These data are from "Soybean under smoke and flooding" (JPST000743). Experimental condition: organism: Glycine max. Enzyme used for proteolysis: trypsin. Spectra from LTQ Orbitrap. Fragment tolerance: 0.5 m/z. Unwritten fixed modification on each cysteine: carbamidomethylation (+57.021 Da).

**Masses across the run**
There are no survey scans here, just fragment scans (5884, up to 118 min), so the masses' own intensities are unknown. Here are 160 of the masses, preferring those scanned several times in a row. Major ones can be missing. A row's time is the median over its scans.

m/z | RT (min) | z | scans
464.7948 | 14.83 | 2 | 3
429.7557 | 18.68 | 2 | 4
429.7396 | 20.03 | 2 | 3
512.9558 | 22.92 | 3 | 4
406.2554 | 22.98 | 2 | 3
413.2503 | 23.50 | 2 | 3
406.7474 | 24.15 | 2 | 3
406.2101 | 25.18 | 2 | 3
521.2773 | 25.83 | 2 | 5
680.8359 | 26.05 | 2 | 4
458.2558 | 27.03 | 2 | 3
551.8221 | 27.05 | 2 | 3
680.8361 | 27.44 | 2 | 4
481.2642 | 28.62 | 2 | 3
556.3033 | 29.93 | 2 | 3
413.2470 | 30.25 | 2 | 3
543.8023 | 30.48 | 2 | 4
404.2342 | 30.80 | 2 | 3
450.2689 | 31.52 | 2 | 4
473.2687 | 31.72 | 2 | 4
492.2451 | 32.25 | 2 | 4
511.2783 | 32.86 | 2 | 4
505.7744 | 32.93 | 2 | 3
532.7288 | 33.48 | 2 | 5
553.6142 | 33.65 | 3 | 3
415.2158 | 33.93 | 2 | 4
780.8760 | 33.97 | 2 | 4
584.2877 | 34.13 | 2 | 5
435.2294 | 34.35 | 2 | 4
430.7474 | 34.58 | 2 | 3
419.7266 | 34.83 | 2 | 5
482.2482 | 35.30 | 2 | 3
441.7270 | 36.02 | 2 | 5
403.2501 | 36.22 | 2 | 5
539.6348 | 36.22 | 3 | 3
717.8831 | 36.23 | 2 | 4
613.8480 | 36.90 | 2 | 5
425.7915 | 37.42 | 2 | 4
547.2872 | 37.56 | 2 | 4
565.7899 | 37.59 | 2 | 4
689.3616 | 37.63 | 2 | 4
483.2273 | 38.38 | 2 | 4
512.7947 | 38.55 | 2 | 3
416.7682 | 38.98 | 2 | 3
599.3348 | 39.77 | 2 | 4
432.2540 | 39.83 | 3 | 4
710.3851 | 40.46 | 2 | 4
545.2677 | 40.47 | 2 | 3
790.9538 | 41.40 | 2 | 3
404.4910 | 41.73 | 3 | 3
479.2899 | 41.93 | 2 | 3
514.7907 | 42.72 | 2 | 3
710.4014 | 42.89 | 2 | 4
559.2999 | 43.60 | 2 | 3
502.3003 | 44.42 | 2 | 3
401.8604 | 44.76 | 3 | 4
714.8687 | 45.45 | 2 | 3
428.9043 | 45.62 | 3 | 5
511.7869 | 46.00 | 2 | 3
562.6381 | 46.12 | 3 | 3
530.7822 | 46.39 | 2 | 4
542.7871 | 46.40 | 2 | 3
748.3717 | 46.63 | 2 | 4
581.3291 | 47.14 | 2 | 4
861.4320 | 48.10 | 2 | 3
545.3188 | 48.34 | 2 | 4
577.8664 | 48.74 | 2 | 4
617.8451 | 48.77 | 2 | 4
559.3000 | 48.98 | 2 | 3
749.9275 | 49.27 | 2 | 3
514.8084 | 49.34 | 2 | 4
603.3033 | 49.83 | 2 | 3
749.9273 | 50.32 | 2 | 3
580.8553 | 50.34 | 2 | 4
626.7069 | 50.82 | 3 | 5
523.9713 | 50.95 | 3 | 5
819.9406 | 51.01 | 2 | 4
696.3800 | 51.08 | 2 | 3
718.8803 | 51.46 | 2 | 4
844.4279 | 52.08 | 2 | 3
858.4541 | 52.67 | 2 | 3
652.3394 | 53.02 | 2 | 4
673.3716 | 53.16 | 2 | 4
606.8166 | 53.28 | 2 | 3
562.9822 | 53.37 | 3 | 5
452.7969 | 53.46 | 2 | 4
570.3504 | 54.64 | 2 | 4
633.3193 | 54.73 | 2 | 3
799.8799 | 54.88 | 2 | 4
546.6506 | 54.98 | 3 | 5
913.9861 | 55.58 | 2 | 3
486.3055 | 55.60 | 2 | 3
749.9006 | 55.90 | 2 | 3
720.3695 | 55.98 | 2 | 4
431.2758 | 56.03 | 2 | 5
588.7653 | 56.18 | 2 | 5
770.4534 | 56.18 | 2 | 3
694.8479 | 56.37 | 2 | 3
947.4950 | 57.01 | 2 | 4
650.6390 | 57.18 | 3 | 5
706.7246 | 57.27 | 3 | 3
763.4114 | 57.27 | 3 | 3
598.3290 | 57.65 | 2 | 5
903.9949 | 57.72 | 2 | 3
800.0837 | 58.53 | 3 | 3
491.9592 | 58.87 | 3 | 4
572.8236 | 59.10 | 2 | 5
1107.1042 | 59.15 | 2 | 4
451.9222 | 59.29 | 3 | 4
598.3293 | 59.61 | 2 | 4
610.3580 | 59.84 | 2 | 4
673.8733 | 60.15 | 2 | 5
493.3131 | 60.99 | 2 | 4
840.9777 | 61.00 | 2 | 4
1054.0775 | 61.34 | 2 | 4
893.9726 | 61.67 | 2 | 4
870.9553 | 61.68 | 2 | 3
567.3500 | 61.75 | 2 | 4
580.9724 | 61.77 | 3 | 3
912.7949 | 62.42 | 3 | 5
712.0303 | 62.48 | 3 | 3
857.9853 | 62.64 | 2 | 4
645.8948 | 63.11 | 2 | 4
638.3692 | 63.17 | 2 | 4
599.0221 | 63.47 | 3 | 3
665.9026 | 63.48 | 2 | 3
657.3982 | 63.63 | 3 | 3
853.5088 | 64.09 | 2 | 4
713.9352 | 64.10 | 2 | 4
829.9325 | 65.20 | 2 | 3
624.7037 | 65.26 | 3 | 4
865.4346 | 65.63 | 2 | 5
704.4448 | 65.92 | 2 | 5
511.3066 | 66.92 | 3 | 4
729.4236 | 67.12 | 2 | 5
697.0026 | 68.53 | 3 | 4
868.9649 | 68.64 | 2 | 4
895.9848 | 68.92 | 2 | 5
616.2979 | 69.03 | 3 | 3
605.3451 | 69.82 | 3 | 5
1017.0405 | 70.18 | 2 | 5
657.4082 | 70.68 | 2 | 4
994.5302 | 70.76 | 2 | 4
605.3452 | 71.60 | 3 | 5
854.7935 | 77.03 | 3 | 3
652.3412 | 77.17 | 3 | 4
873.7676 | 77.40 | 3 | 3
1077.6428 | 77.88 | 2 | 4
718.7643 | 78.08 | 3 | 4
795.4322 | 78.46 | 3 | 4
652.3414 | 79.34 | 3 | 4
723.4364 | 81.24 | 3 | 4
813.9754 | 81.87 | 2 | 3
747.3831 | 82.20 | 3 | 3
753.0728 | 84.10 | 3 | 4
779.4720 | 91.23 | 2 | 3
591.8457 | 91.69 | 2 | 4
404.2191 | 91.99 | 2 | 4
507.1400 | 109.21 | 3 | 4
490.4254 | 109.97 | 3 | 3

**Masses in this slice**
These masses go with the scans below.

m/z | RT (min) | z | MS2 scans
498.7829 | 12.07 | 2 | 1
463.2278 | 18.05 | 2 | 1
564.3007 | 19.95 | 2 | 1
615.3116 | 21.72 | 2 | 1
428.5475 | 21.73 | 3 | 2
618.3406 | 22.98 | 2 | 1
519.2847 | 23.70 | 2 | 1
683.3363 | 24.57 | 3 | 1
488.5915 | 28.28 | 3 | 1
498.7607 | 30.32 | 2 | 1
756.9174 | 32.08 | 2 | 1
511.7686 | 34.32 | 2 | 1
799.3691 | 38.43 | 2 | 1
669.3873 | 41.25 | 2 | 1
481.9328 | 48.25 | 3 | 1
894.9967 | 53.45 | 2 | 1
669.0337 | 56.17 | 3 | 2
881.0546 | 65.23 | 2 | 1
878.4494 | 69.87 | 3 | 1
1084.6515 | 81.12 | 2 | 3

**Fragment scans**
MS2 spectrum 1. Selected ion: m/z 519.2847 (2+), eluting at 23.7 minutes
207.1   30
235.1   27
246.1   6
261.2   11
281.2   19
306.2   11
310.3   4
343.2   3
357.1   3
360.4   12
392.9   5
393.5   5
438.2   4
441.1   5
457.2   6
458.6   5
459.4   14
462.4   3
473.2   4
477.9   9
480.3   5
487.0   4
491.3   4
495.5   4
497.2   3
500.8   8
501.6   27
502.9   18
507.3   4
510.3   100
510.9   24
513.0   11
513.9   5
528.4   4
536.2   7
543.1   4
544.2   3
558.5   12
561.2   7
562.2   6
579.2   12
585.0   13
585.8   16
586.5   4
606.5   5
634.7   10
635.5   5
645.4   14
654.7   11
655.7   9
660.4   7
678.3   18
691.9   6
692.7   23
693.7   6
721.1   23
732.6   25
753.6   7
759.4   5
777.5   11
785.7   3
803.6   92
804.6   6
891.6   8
Peptide call: SFASSVVVNK
Estimated probability: 0.99
Peak labels: {"261.2": "y2 +NK", "360.4": "y3 +V", "459.4": "y4 +V", "558.5": "y5 +V", "645.4": "y6 +S", "732.6": "y7 +S", "803.6": "y8 +A", "235.1": "b2 +SF", "306.2": "b3 +A", "480.3": "b5 +SS", "579.2": "b6 +V", "678.3": "b7 +V", "777.5": "b8 +V", "891.6": "b9 +N", "785.7": "y8-H2O", "462.4": "b5-H2O", "660.4": "b7-H2O", "759.4": "b8-H2O", "207.1": "a2", "510.3": "parent-H2O++", "804.6": "y8 M+1"}

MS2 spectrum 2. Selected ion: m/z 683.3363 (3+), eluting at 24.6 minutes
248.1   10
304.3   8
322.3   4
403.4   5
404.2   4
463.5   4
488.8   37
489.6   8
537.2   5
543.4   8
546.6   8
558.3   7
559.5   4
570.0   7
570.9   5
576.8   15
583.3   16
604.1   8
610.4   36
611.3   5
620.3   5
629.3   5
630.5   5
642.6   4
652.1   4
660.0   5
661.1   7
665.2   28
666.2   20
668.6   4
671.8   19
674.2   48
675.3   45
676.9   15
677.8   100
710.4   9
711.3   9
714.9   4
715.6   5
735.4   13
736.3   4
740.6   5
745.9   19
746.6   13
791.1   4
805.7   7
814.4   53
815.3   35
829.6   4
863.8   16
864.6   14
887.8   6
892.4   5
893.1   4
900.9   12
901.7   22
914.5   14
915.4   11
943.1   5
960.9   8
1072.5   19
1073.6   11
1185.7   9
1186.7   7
Peptide call: GYTVHATVQDIKDENETK
Estimated probability: 0.99
Peak labels: {"248.1": "y2 +TK", "620.3": "y5 +ENE", "735.4": "y6 +D", "488.8": "y8++ +IK", "546.6": "y9++ +D", "610.4": "y10++ +Q", "660.0": "y11++ +V", "710.4": "y12++ +T", "745.9": "y13++ +A", "814.4": "y14++ +H", "543.4": "y14+++", "863.8": "y15++ +V", "914.5": "y16++ +T", "322.3": "b3 +GYT", "558.3": "b5 +VH", "629.3": "b6 +A", "829.6": "b8 +TV", "1072.5": "b10 +QD", "1185.7": "b11 +I", "714.9": "b13++ +KD", "900.9": "b16++ +ENE", "677.8": "parent-H2O+++", "736.3": "y6 M+1", "1073.6": "b10 M+1", "1186.7": "b11 M+1"}

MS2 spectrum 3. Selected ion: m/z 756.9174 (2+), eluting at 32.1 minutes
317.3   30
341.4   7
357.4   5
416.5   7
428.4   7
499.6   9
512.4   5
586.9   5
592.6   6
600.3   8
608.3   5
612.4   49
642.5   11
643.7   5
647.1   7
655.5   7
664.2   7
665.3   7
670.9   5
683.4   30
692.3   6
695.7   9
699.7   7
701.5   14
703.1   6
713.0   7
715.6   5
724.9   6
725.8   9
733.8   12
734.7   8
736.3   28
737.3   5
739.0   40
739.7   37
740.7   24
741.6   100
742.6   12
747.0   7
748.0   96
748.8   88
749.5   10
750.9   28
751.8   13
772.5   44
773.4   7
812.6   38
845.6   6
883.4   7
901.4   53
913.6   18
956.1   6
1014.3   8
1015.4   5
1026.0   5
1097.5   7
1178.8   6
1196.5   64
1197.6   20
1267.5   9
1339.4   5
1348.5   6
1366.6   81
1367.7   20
Peptide call: DAVAAATTAEPVVAVK
Estimated probability: 0.99
Peak labels: {"317.3": "y3 +AVK", "612.4": "y6 +PVV", "741.6": "y7 +E", "812.6": "y8 +A", "913.6": "y9 +T", "664.2": "y14++", "357.4": "b4", "600.3": "b7 +AAT", "701.5": "b8 +T", "772.5": "b9 +A", "901.4": "b10 +E", "1097.5": "b12 +PV", "683.4": "b8-H2O", "1178.8": "b13-H2O", "748.0": "parent-H2O++", "742.6": "y7 M+1", "773.4": "b9 M+1"}

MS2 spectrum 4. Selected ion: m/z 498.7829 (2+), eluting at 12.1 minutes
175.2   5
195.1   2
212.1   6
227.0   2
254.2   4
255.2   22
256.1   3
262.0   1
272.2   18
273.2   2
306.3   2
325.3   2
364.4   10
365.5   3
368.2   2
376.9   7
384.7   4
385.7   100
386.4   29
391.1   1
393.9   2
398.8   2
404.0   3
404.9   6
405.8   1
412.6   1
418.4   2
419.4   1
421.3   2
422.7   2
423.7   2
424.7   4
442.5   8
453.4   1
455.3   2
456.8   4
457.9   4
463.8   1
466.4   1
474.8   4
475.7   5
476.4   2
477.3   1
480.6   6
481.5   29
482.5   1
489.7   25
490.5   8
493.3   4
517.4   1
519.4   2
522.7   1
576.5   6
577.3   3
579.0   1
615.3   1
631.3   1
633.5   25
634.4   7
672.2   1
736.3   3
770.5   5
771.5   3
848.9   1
Peptide call: LLHGGTGVSR
Estimated probability: 0.99
Peak labels: {"175.2": "y1 +R", "418.4": "y4 +GVS", "519.4": "y5 +T", "576.5": "y6 +G", "633.5": "y7 +G", "770.5": "y8 +H", "385.7": "y8++", "442.5": "y9++ +L", "364.4": "b3 +LLH", "489.7": "parent-H2O++", "365.5": "b3 M+1", "634.4": "y7 M+1", "771.5": "y8 M+1"}

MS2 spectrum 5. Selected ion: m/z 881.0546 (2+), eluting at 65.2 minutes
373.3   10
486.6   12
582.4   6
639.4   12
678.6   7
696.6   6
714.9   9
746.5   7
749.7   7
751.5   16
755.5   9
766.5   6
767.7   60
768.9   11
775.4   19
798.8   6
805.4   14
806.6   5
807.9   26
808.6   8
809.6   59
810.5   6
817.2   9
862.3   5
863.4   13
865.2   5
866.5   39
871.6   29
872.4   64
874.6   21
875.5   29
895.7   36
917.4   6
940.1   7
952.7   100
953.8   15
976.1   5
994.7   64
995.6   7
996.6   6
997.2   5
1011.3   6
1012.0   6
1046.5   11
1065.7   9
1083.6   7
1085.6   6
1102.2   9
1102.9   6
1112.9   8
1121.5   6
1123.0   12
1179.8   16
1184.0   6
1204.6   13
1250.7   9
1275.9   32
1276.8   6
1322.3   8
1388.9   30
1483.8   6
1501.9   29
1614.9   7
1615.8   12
Peptide call: VAVLGAAGGIGQPLALLIK
Estimated probability: 0.99
Peak labels: {"373.3": "y3 +LIK", "486.6": "y4 +L", "767.7": "y7 +PLA", "895.7": "y8 +Q", "952.7": "y9 +G", "1065.7": "y10 +I", "1123.0": "y11 +G", "1179.8": "y12 +G", "1250.7": "y13 +A", "746.5": "y16++ +LGA", "582.4": "b7", "639.4": "b8 +G", "696.6": "b9 +G", "809.6": "b10 +I", "866.5": "b11 +G", "994.7": "b12 +Q", "1204.6": "b14 +PL", "1275.9": "b15 +A", "1388.9": "b16 +L", "1501.9": "b17 +L", "749.7": "y7-H2O", "678.6": "b9-H2O", "872.4": "parent-H2O++", "768.9": "y7 M+1", "810.5": "b10 M+1", "953.8": "y9 M+1", "995.6": "b12 M+1", "1276.8": "b15 M+1"}

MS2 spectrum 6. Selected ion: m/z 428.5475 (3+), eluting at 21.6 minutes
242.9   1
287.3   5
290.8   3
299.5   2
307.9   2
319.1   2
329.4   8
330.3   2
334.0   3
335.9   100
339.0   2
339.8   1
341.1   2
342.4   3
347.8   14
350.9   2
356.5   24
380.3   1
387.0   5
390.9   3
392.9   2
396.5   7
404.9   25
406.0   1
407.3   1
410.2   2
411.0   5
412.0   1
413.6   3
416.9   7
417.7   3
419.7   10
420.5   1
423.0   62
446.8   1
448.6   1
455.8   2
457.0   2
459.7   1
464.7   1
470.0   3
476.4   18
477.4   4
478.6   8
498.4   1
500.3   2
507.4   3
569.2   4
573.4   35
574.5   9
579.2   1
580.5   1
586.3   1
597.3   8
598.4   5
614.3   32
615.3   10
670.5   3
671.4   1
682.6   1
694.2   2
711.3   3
Peptide call: FSHQNPPFGPR
Estimated probability: 0.99
Peak labels: {"329.4": "y3 +GPR", "476.4": "y4 +F", "573.4": "y5 +P", "287.3": "y5++", "670.5": "y6 +P", "335.9": "y6++", "392.9": "y7++ +N", "457.0": "y8++ +Q", "500.3": "b4", "614.3": "b5 +N", "307.9": "b5++", "711.3": "b6 +P", "356.5": "b6++", "404.9": "b7++ +P", "597.3": "b5-NH3", "423.0": "parent-H2O+++", "477.4": "y4 M+1", "574.5": "y5 M+1", "615.3": "b5 M+1", "671.4": "y6 M+1"}

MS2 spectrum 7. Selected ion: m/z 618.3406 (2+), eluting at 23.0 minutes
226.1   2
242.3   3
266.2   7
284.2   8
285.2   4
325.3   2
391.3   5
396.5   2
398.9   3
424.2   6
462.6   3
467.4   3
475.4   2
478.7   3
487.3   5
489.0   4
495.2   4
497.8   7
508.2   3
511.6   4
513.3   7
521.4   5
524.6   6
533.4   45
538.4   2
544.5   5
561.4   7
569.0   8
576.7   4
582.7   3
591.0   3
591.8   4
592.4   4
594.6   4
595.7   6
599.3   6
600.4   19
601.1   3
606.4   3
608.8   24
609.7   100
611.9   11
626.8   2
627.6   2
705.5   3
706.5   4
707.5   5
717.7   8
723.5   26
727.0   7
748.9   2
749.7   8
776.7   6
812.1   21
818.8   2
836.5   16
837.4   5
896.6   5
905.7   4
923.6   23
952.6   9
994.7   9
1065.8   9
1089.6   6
Peptide call: VAAASLNPIDHK
Estimated probability: 0.99
Peak labels: {"284.2": "y2 +HK", "723.5": "y6", "836.5": "y7 +L", "923.6": "y8 +S", "994.7": "y9 +A", "1065.8": "y10 +A", "533.4": "y10++", "569.0": "y11++ +A", "242.3": "b3 +VAA", "513.3": "b6 +ASL", "627.6": "b7 +N", "952.6": "b10 +PID", "1089.6": "b11 +H", "266.2": "y2-H2O", "592.4": "y5-NH3", "705.5": "y6-H2O", "905.7": "y8-H2O", "707.5": "b8-NH3", "609.7": "parent-H2O++"}

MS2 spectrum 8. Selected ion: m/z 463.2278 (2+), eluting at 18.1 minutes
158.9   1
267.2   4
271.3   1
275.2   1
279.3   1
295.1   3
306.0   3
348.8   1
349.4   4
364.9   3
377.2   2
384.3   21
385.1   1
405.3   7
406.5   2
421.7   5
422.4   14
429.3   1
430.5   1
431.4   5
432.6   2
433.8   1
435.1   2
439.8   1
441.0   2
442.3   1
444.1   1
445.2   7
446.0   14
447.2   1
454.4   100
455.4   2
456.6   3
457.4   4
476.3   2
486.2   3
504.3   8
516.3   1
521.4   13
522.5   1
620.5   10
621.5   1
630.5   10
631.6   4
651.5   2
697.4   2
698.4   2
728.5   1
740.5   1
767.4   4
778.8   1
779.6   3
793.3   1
Peptide call: GTM(+15.99)VVM(+15.99)QK
Estimated probability: 0.99
Peak labels: {"422.4": "y3 +M(+15.99)QK", "521.4": "y4 +V", "620.5": "y5 +V", "767.4": "y6 +M(+15.99)", "384.3": "y6++", "306.0": "b3 +GTM(+15.99)", "504.3": "b5 +VV", "651.5": "b6 +M(+15.99)", "779.6": "b7 +Q", "486.2": "b5-H2O", "454.4": "parent-H2O++", "522.5": "y4 M+1", "621.5": "y5 M+1"}

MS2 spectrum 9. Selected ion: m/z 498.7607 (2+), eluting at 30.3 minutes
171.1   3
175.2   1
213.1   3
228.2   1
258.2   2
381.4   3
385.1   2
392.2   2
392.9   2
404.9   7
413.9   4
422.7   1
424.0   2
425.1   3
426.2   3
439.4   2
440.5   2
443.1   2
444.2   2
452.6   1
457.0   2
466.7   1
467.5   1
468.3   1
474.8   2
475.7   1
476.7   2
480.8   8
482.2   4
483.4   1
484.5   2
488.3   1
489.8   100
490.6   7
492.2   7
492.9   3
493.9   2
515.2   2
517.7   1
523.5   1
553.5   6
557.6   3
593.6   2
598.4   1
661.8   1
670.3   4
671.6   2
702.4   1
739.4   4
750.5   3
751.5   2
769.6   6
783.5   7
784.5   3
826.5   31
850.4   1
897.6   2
Peptide call: VASWATSFK
Estimated probability: 0.99
Peak labels: {"381.4": "y3 +SFK", "482.2": "y4 +T", "553.5": "y5 +A", "739.4": "y6 +W", "826.5": "y7 +S", "413.9": "y7++", "897.6": "y8 +A", "171.1": "b2 +VA", "515.2": "b5 +SWA", "426.2": "b4-H2O", "489.8": "parent-H2O++"}

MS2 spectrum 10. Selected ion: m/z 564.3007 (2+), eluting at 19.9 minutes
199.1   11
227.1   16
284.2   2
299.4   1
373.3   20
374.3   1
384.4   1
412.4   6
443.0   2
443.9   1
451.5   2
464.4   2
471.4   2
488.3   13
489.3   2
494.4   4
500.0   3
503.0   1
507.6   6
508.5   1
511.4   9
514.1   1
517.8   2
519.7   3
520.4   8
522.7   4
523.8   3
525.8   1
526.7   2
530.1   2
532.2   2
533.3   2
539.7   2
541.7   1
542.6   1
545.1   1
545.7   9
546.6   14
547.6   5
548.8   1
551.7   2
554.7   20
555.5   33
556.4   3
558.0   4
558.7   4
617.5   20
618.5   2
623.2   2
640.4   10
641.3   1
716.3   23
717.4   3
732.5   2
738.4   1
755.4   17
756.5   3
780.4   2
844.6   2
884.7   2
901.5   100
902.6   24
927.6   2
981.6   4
Peptide call: IIGQVEDPEK
Estimated probability: 0.99
Peak labels: {"373.3": "y3 +PEK", "488.3": "y4 +D", "617.5": "y5 +E", "716.3": "y6 +V", "901.5": "y8 +GQ", "227.1": "b2 +II", "412.4": "b4 +GQ", "511.4": "b5 +V", "640.4": "b6 +E", "755.4": "b7 +D", "981.6": "b9 +PE", "494.4": "b5-NH3", "199.1": "a2", "555.5": "parent-H2O++", "374.3": "y3 M+1", "489.3": "y4 M+1", "618.5": "y5 M+1", "641.3": "b6 M+1", "717.4": "y6 M+1", "756.5": "b7 M+1", "902.6": "y8 M+1"}

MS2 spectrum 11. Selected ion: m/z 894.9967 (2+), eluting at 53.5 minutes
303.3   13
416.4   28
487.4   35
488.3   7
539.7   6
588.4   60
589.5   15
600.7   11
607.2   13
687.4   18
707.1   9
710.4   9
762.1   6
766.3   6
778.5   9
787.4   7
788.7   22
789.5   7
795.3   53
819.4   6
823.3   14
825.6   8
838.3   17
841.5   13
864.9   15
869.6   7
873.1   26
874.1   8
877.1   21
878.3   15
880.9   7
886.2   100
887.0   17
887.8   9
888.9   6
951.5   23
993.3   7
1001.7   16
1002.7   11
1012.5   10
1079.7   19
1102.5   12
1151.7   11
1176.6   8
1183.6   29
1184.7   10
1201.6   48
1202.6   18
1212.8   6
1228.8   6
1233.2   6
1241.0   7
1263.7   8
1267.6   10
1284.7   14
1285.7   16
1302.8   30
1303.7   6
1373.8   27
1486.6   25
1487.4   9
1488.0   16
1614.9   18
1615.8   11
Peptide call: VTPEVIAQYTVTALQR
Estimated probability: 0.99
Peak labels: {"303.3": "y2 +QR", "416.4": "y3 +L", "487.4": "y4 +A", "588.4": "y5 +T", "687.4": "y6 +V", "788.7": "y7 +T", "951.5": "y8 +Y", "1079.7": "y9 +Q", "1263.7": "y11 +IA", "795.3": "y14++ +PEV", "710.4": "b7", "838.3": "b8 +Q", "1001.7": "b9 +Y", "1102.5": "b10 +T", "1201.6": "b11 +V", "1302.8": "b12 +T", "1373.8": "b13 +A", "1614.9": "b15 +LQ", "1183.6": "b11-H2O", "1284.7": "b12-H2O", "1285.7": "b12-NH3", "886.2": "parent-H2O++", "488.3": "y4 M+1", "589.5": "y5 M+1", "789.5": "y7 M+1", "1002.7": "b9 M+1", "1202.6": "b11 M+1", "1303.7": "b12 M+1", "1615.8": "b15 M+1"}

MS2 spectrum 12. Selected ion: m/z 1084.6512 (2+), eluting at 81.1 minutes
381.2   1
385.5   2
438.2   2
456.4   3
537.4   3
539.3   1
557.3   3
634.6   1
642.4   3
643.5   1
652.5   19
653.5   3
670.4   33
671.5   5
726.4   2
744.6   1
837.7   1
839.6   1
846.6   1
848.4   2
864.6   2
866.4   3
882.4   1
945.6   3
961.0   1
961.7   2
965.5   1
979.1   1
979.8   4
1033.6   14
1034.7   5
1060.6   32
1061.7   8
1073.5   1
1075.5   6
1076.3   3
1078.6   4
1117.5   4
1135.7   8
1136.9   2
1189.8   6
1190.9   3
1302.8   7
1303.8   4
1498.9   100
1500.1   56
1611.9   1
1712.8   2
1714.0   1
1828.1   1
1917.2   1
Peptide call: ALGVDTIPVLVGPVTYLLLSK
Estimated probability: 0.90
Peak labels: {"1033.6": "y9", "1189.8": "y11 +VG", "1302.8": "y12 +L", "1498.9": "y14 +PV", "456.4": "b5", "557.3": "b6 +T", "670.4": "b7 +I", "866.4": "b9 +PV", "1078.6": "b11 +LV", "1135.7": "b12 +G", "652.5": "b7-H2O", "1060.6": "b11-H2O", "1117.5": "b12-H2O", "642.4": "a7", "653.5": "b7-H2O M+1", "671.5": "b7 M+1", "1034.7": "y9 M+1", "1190.9": "y11 M+1", "1500.1": "y14 M+1"}

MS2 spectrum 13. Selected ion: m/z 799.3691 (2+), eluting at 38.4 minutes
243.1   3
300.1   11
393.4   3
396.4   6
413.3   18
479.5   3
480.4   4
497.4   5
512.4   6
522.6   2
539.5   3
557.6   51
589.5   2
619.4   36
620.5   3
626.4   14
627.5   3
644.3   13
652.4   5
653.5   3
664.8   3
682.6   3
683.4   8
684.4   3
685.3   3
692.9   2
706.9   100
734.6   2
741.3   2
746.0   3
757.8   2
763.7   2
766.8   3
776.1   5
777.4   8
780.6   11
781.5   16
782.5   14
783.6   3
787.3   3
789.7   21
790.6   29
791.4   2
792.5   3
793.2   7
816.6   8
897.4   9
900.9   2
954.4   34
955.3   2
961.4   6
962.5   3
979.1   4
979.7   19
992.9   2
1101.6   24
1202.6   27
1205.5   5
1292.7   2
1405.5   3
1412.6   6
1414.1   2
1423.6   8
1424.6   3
Peptide call: ANPITFGDYPESMR
Estimated probability: 0.99
Peak labels: {"393.4": "y3 +SMR", "619.4": "y5 +PE", "897.4": "y7 +DY", "954.4": "y8 +G", "1101.6": "y9 +F", "1202.6": "y10 +T", "1412.6": "y12 +PI", "706.9": "y12++", "396.4": "b4", "497.4": "b5 +T", "644.3": "b6 +F", "816.6": "b8 +GD", "979.7": "b9 +Y", "1205.5": "b11 +PE", "1292.7": "b12 +S", "1423.6": "b13 +M", "479.5": "b5-H2O", "480.4": "b5-NH3", "626.4": "b6-H2O", "683.4": "b7-H2O", "961.4": "b9-H2O", "790.6": "parent-H2O++", "620.5": "y5 M+1", "955.3": "y8 M+1", "1424.6": "b13 M+1"}

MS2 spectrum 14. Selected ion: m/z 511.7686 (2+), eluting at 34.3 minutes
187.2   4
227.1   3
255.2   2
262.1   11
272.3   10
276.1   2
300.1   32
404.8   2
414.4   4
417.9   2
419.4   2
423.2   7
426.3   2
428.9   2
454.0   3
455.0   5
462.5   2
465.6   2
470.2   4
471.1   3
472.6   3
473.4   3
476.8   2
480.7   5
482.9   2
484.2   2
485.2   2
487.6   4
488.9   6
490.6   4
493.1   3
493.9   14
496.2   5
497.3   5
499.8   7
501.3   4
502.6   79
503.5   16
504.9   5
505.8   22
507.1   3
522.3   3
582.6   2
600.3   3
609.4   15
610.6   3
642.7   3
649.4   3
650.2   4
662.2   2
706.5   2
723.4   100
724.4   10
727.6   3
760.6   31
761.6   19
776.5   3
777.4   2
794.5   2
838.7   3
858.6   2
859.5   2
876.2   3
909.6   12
Peptide call: IWNSVFEK
Estimated probability: 0.99
Peak labels: {"276.1": "y2 +EK", "423.2": "y3 +F", "522.3": "y4 +V", "262.1": "y4++", "609.4": "y5 +S", "723.4": "y6 +N", "909.6": "y7 +W", "300.1": "b2 +IW", "501.3": "b4 +NS", "600.3": "b5 +V", "484.2": "b4-NH3", "859.5": "b7-NH3", "272.3": "a2", "502.6": "parent-H2O++", "610.6": "y5 M+1", "724.4": "y6 M+1"}

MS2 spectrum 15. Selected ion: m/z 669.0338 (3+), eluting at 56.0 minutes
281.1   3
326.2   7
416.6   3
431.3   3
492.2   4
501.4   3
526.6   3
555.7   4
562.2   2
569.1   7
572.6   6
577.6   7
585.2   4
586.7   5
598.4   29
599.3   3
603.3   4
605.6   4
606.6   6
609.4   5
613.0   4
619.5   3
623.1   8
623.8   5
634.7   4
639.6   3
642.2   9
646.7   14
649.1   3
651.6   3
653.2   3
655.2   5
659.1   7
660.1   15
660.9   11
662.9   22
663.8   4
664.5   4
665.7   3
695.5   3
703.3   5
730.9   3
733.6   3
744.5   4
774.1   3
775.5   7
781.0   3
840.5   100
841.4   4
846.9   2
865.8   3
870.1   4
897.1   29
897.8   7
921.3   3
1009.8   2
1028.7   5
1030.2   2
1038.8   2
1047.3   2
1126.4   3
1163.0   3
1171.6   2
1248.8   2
Peptide call: not identified

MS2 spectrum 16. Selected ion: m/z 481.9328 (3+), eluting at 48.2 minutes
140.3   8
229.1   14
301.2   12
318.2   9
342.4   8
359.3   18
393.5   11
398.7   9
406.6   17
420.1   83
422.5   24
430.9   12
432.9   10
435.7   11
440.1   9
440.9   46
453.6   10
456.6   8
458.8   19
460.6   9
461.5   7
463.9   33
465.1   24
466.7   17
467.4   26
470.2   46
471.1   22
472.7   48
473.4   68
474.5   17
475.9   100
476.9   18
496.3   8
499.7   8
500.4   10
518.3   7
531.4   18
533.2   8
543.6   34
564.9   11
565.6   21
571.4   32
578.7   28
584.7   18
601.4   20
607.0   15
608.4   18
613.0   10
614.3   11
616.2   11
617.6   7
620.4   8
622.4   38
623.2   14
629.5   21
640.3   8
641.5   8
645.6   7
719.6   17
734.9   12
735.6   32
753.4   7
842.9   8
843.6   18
Peptide call: IYGPSPEVLEALR
Estimated probability: 0.90
Peak labels: {"359.3": "y3 +ALR", "601.4": "y5 +LE", "301.2": "y5++", "463.9": "y8++ +PEV", "584.7": "y11++ +GPS", "518.3": "b5", "843.6": "b8 +PEV", "422.5": "b8++", "543.6": "b10++ +LE", "475.9": "parent-H2O+++"}

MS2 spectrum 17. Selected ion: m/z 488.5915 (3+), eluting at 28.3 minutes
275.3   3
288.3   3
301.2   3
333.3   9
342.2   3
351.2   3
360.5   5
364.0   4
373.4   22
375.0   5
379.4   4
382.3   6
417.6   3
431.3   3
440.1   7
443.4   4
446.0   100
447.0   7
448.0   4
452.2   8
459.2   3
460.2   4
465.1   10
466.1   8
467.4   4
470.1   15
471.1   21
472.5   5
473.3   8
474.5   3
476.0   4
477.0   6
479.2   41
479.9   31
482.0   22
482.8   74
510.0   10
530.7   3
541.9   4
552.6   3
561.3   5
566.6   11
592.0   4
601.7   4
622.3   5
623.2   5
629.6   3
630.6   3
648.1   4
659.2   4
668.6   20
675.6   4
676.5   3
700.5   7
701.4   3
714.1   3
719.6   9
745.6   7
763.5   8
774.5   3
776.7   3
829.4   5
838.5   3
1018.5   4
Peptide call: AGPGVHLSPSDIASR
Estimated probability: 0.99
Peak labels: {"333.3": "y3 +ASR", "561.3": "y5 +DI", "745.6": "y7 +PS", "373.4": "y7++", "473.3": "y9++ +LS", "541.9": "y10++ +H", "668.6": "y13++ +PGV", "446.0": "y13+++", "382.3": "b5", "719.6": "b8 +HLS", "360.5": "b8++", "452.2": "b10++ +PS", "1018.5": "b11 +D", "510.0": "b11++", "566.6": "b12++ +I", "482.8": "parent-H2O+++"}

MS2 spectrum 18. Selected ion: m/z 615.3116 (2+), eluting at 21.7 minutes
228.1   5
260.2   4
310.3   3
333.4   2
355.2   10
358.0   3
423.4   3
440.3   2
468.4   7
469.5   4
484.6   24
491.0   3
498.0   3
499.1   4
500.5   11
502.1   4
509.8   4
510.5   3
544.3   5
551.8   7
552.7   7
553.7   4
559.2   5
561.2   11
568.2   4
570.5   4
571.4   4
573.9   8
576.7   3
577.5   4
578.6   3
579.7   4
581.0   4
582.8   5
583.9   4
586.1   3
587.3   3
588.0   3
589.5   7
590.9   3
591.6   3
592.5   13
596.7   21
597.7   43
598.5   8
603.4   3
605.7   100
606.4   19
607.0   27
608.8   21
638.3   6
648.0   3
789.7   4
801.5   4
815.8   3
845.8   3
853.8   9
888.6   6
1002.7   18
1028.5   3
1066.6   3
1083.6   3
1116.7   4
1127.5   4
Peptide call: INNSYQSIYK
Estimated probability: 0.99
Peak labels: {"310.3": "y2 +YK", "423.4": "y3 +I", "510.5": "y4 +S", "638.3": "y5 +Q", "801.5": "y6 +Y", "888.6": "y7 +S", "1002.7": "y8 +N", "1116.7": "y9 +N", "228.1": "b2 +IN", "592.5": "b5 +NSY", "1083.6": "b9", "1066.6": "b9-NH3", "606.4": "parent-H2O++"}

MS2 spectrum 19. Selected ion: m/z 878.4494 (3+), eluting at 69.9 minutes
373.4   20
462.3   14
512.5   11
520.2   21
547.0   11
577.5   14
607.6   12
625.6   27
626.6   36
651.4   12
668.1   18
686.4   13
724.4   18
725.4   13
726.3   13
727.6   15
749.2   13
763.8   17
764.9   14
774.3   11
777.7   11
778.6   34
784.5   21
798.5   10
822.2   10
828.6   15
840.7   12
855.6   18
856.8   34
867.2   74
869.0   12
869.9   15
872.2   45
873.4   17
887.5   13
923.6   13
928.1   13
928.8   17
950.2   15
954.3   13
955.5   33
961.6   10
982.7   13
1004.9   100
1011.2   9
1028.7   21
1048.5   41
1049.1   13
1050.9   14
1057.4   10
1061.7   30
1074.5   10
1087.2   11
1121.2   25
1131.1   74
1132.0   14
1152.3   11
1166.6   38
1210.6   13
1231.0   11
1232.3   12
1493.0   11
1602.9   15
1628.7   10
Peptide call: SDVPIITPN(+0.98)ELPEADGFLFGFPTR
Estimated probability: 0.50
Next best: SDVPIITPNELPEADGFLFGFPTR isolated at M+1, 0.40
The extra dalton could be deamidation or an isotope peak.
Peak labels, assuming the first: {"373.4": "y3 +PTR", "520.2": "y4 +F", "577.5": "y5 +G", "724.4": "y6 +F", "727.6": "y13++", "1004.9": "y18++", "1061.7": "y19++ +I", "1166.6": "y21++ +PI", "726.3": "b7", "955.5": "b18++", "1131.1": "b21++ +FGF", "1210.6": "y11-NH3", "1048.5": "b20-H2O++"}

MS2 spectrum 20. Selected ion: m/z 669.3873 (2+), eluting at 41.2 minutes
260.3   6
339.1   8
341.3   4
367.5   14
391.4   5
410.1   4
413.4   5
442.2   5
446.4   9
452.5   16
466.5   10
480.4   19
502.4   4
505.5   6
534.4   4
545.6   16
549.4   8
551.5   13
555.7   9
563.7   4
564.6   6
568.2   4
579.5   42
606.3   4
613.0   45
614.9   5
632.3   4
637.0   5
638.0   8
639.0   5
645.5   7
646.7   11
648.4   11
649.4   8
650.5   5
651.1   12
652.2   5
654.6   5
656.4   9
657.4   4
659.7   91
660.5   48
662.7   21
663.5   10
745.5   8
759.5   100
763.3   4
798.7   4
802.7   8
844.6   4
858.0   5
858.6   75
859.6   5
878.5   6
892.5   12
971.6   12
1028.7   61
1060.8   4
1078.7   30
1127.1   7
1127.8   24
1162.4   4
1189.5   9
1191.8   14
Peptide call: LPVGLVSPEGELK
Estimated probability: 0.99
Peak labels: {"260.3": "y2 +LK", "446.4": "y4 +GE", "759.5": "y7 +SPE", "858.6": "y8 +V", "971.6": "y9 +L", "1028.7": "y10 +G", "1127.8": "y11 +V", "564.6": "y11++", "613.0": "y12++ +P", "367.5": "b4", "480.4": "b5 +L", "579.5": "b6 +V", "892.5": "b9 +SPE", "1078.7": "b11 +GE", "1191.8": "b12 +L", "654.6": "y6-H2O", "555.7": "y11-H2O++", "1060.8": "b11-H2O", "452.5": "a5", "551.5": "a6", "859.6": "y8 M+1"}

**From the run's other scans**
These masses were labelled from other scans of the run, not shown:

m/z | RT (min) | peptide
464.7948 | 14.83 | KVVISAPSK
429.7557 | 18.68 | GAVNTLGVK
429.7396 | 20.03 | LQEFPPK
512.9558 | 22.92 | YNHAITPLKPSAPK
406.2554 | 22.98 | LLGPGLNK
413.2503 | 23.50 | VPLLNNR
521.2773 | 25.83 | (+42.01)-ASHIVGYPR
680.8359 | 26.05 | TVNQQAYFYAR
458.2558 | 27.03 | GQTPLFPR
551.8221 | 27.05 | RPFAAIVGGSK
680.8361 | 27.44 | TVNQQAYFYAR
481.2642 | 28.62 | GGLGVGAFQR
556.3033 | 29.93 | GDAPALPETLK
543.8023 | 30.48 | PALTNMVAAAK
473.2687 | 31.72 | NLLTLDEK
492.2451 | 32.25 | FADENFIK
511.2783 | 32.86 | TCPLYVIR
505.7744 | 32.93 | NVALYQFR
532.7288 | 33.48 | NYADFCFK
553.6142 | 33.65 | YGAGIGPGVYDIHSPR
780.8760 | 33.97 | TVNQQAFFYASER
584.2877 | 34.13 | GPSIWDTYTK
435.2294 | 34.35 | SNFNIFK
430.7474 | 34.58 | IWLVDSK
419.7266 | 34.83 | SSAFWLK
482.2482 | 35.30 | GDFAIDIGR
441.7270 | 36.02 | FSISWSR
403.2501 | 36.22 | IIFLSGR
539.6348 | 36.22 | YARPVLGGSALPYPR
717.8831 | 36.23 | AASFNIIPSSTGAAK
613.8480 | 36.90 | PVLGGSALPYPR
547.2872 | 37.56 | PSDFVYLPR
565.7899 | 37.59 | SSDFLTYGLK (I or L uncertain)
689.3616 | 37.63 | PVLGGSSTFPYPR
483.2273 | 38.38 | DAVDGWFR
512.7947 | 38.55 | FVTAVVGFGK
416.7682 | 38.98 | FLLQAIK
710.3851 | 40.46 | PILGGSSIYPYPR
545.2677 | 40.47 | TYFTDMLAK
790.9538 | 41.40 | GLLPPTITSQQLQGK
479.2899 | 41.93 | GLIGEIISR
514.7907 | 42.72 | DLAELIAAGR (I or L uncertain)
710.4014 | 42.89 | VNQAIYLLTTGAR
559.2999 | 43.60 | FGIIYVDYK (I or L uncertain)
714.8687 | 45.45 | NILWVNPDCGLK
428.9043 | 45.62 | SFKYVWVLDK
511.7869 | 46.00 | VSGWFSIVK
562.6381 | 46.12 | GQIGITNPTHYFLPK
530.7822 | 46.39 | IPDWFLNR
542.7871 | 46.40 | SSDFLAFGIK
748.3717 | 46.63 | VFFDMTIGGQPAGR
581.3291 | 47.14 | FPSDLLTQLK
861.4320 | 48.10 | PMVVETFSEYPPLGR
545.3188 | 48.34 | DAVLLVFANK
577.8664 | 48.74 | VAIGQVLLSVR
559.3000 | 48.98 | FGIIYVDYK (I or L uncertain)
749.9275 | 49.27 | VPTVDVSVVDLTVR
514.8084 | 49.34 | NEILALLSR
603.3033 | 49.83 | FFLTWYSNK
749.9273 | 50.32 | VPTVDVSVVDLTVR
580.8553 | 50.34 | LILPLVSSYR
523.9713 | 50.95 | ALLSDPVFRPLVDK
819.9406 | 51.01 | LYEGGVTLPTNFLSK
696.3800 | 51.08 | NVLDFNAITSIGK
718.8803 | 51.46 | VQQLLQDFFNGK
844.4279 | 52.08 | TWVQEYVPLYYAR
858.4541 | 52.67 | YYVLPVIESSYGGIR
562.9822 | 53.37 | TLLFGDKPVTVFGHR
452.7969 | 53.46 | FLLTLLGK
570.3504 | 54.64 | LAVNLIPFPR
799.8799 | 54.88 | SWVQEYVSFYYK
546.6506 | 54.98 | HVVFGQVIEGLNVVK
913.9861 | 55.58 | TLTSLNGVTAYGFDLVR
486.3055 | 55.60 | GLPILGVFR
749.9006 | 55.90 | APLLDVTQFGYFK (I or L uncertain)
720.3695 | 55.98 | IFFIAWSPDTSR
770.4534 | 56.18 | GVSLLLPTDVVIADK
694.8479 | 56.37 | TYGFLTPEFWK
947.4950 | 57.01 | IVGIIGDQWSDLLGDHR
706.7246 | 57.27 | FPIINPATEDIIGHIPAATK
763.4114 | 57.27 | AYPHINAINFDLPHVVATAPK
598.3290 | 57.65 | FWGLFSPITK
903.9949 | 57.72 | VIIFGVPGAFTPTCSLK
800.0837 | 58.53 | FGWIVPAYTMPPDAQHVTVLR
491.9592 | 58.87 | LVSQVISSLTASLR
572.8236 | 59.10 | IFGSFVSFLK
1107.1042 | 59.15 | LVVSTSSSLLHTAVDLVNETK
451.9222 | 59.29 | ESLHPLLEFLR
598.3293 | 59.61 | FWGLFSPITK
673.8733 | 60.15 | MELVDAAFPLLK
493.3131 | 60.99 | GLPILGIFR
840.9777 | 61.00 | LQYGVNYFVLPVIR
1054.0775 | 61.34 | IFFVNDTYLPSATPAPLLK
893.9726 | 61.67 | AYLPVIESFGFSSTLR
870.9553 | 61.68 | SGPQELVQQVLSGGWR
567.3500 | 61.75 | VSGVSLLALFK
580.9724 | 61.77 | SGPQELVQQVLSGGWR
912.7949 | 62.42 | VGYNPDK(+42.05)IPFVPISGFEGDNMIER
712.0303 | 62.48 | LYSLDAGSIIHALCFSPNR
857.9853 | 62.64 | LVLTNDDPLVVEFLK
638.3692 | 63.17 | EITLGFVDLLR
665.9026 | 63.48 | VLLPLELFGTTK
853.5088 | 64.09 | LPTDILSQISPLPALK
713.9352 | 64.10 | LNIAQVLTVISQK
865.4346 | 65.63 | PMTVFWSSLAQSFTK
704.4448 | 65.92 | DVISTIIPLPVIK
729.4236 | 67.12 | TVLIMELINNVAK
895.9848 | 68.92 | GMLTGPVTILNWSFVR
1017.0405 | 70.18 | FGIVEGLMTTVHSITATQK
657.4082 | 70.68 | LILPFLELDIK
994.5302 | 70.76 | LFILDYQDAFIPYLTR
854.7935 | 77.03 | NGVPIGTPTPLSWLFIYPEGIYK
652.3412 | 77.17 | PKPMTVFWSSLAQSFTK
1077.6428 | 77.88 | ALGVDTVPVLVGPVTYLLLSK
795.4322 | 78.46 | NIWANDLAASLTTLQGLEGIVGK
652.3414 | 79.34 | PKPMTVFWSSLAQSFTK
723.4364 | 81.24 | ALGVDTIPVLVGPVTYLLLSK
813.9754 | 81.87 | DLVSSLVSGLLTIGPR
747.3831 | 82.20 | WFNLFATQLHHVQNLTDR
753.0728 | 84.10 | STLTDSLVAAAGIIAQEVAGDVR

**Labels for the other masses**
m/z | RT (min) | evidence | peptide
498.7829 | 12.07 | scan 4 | LLHGGTGVSR
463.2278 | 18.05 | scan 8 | GTM(+15.99)VVM(+15.99)QK
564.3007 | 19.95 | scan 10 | IIGQVEDPEK
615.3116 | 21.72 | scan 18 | INNSYQSIYK
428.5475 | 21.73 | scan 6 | FSHQNPPFGPR
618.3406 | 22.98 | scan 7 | VAAASLNPIDHK
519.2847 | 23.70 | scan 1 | SFASSVVVNK
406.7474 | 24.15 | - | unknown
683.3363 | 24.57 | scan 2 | GYTVHATVQDIKDENETK
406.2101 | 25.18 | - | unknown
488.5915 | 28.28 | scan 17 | AGPGVHLSPSDIASR
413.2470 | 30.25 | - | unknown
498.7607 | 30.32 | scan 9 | VASWATSFK
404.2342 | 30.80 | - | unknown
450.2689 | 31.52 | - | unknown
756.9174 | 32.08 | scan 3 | DAVAAATTAEPVVAVK
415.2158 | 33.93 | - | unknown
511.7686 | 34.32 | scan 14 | IWNSVFEK
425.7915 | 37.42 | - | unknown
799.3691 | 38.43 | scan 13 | ANPITFGDYPESMR
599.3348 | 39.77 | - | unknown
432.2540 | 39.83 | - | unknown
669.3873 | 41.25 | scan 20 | LPVGLVSPEGELK
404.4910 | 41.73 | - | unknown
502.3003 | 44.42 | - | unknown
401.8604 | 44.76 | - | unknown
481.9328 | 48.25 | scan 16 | IYGPSPEVLEALR
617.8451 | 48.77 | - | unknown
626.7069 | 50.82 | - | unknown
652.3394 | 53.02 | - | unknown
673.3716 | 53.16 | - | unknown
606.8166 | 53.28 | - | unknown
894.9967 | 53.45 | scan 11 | VTPEVIAQYTVTALQR
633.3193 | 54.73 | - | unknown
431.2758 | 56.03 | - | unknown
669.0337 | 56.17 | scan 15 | unknown
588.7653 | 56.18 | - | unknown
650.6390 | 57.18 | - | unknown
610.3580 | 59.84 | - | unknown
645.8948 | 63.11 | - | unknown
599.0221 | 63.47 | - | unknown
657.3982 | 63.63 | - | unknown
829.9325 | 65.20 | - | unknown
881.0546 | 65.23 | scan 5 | VAVLGAAGGIGQPLALLIK
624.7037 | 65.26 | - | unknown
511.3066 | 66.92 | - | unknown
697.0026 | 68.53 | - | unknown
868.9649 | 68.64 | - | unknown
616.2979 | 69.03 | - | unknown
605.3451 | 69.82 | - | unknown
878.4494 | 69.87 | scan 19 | SDVPIITPN(+0.98)ELPEADGFLFGFPTR (uncertain)
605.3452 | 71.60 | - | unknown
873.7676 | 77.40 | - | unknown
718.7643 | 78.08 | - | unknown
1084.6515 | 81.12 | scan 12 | ALGVDTIPVLVGPVTYLLLSK
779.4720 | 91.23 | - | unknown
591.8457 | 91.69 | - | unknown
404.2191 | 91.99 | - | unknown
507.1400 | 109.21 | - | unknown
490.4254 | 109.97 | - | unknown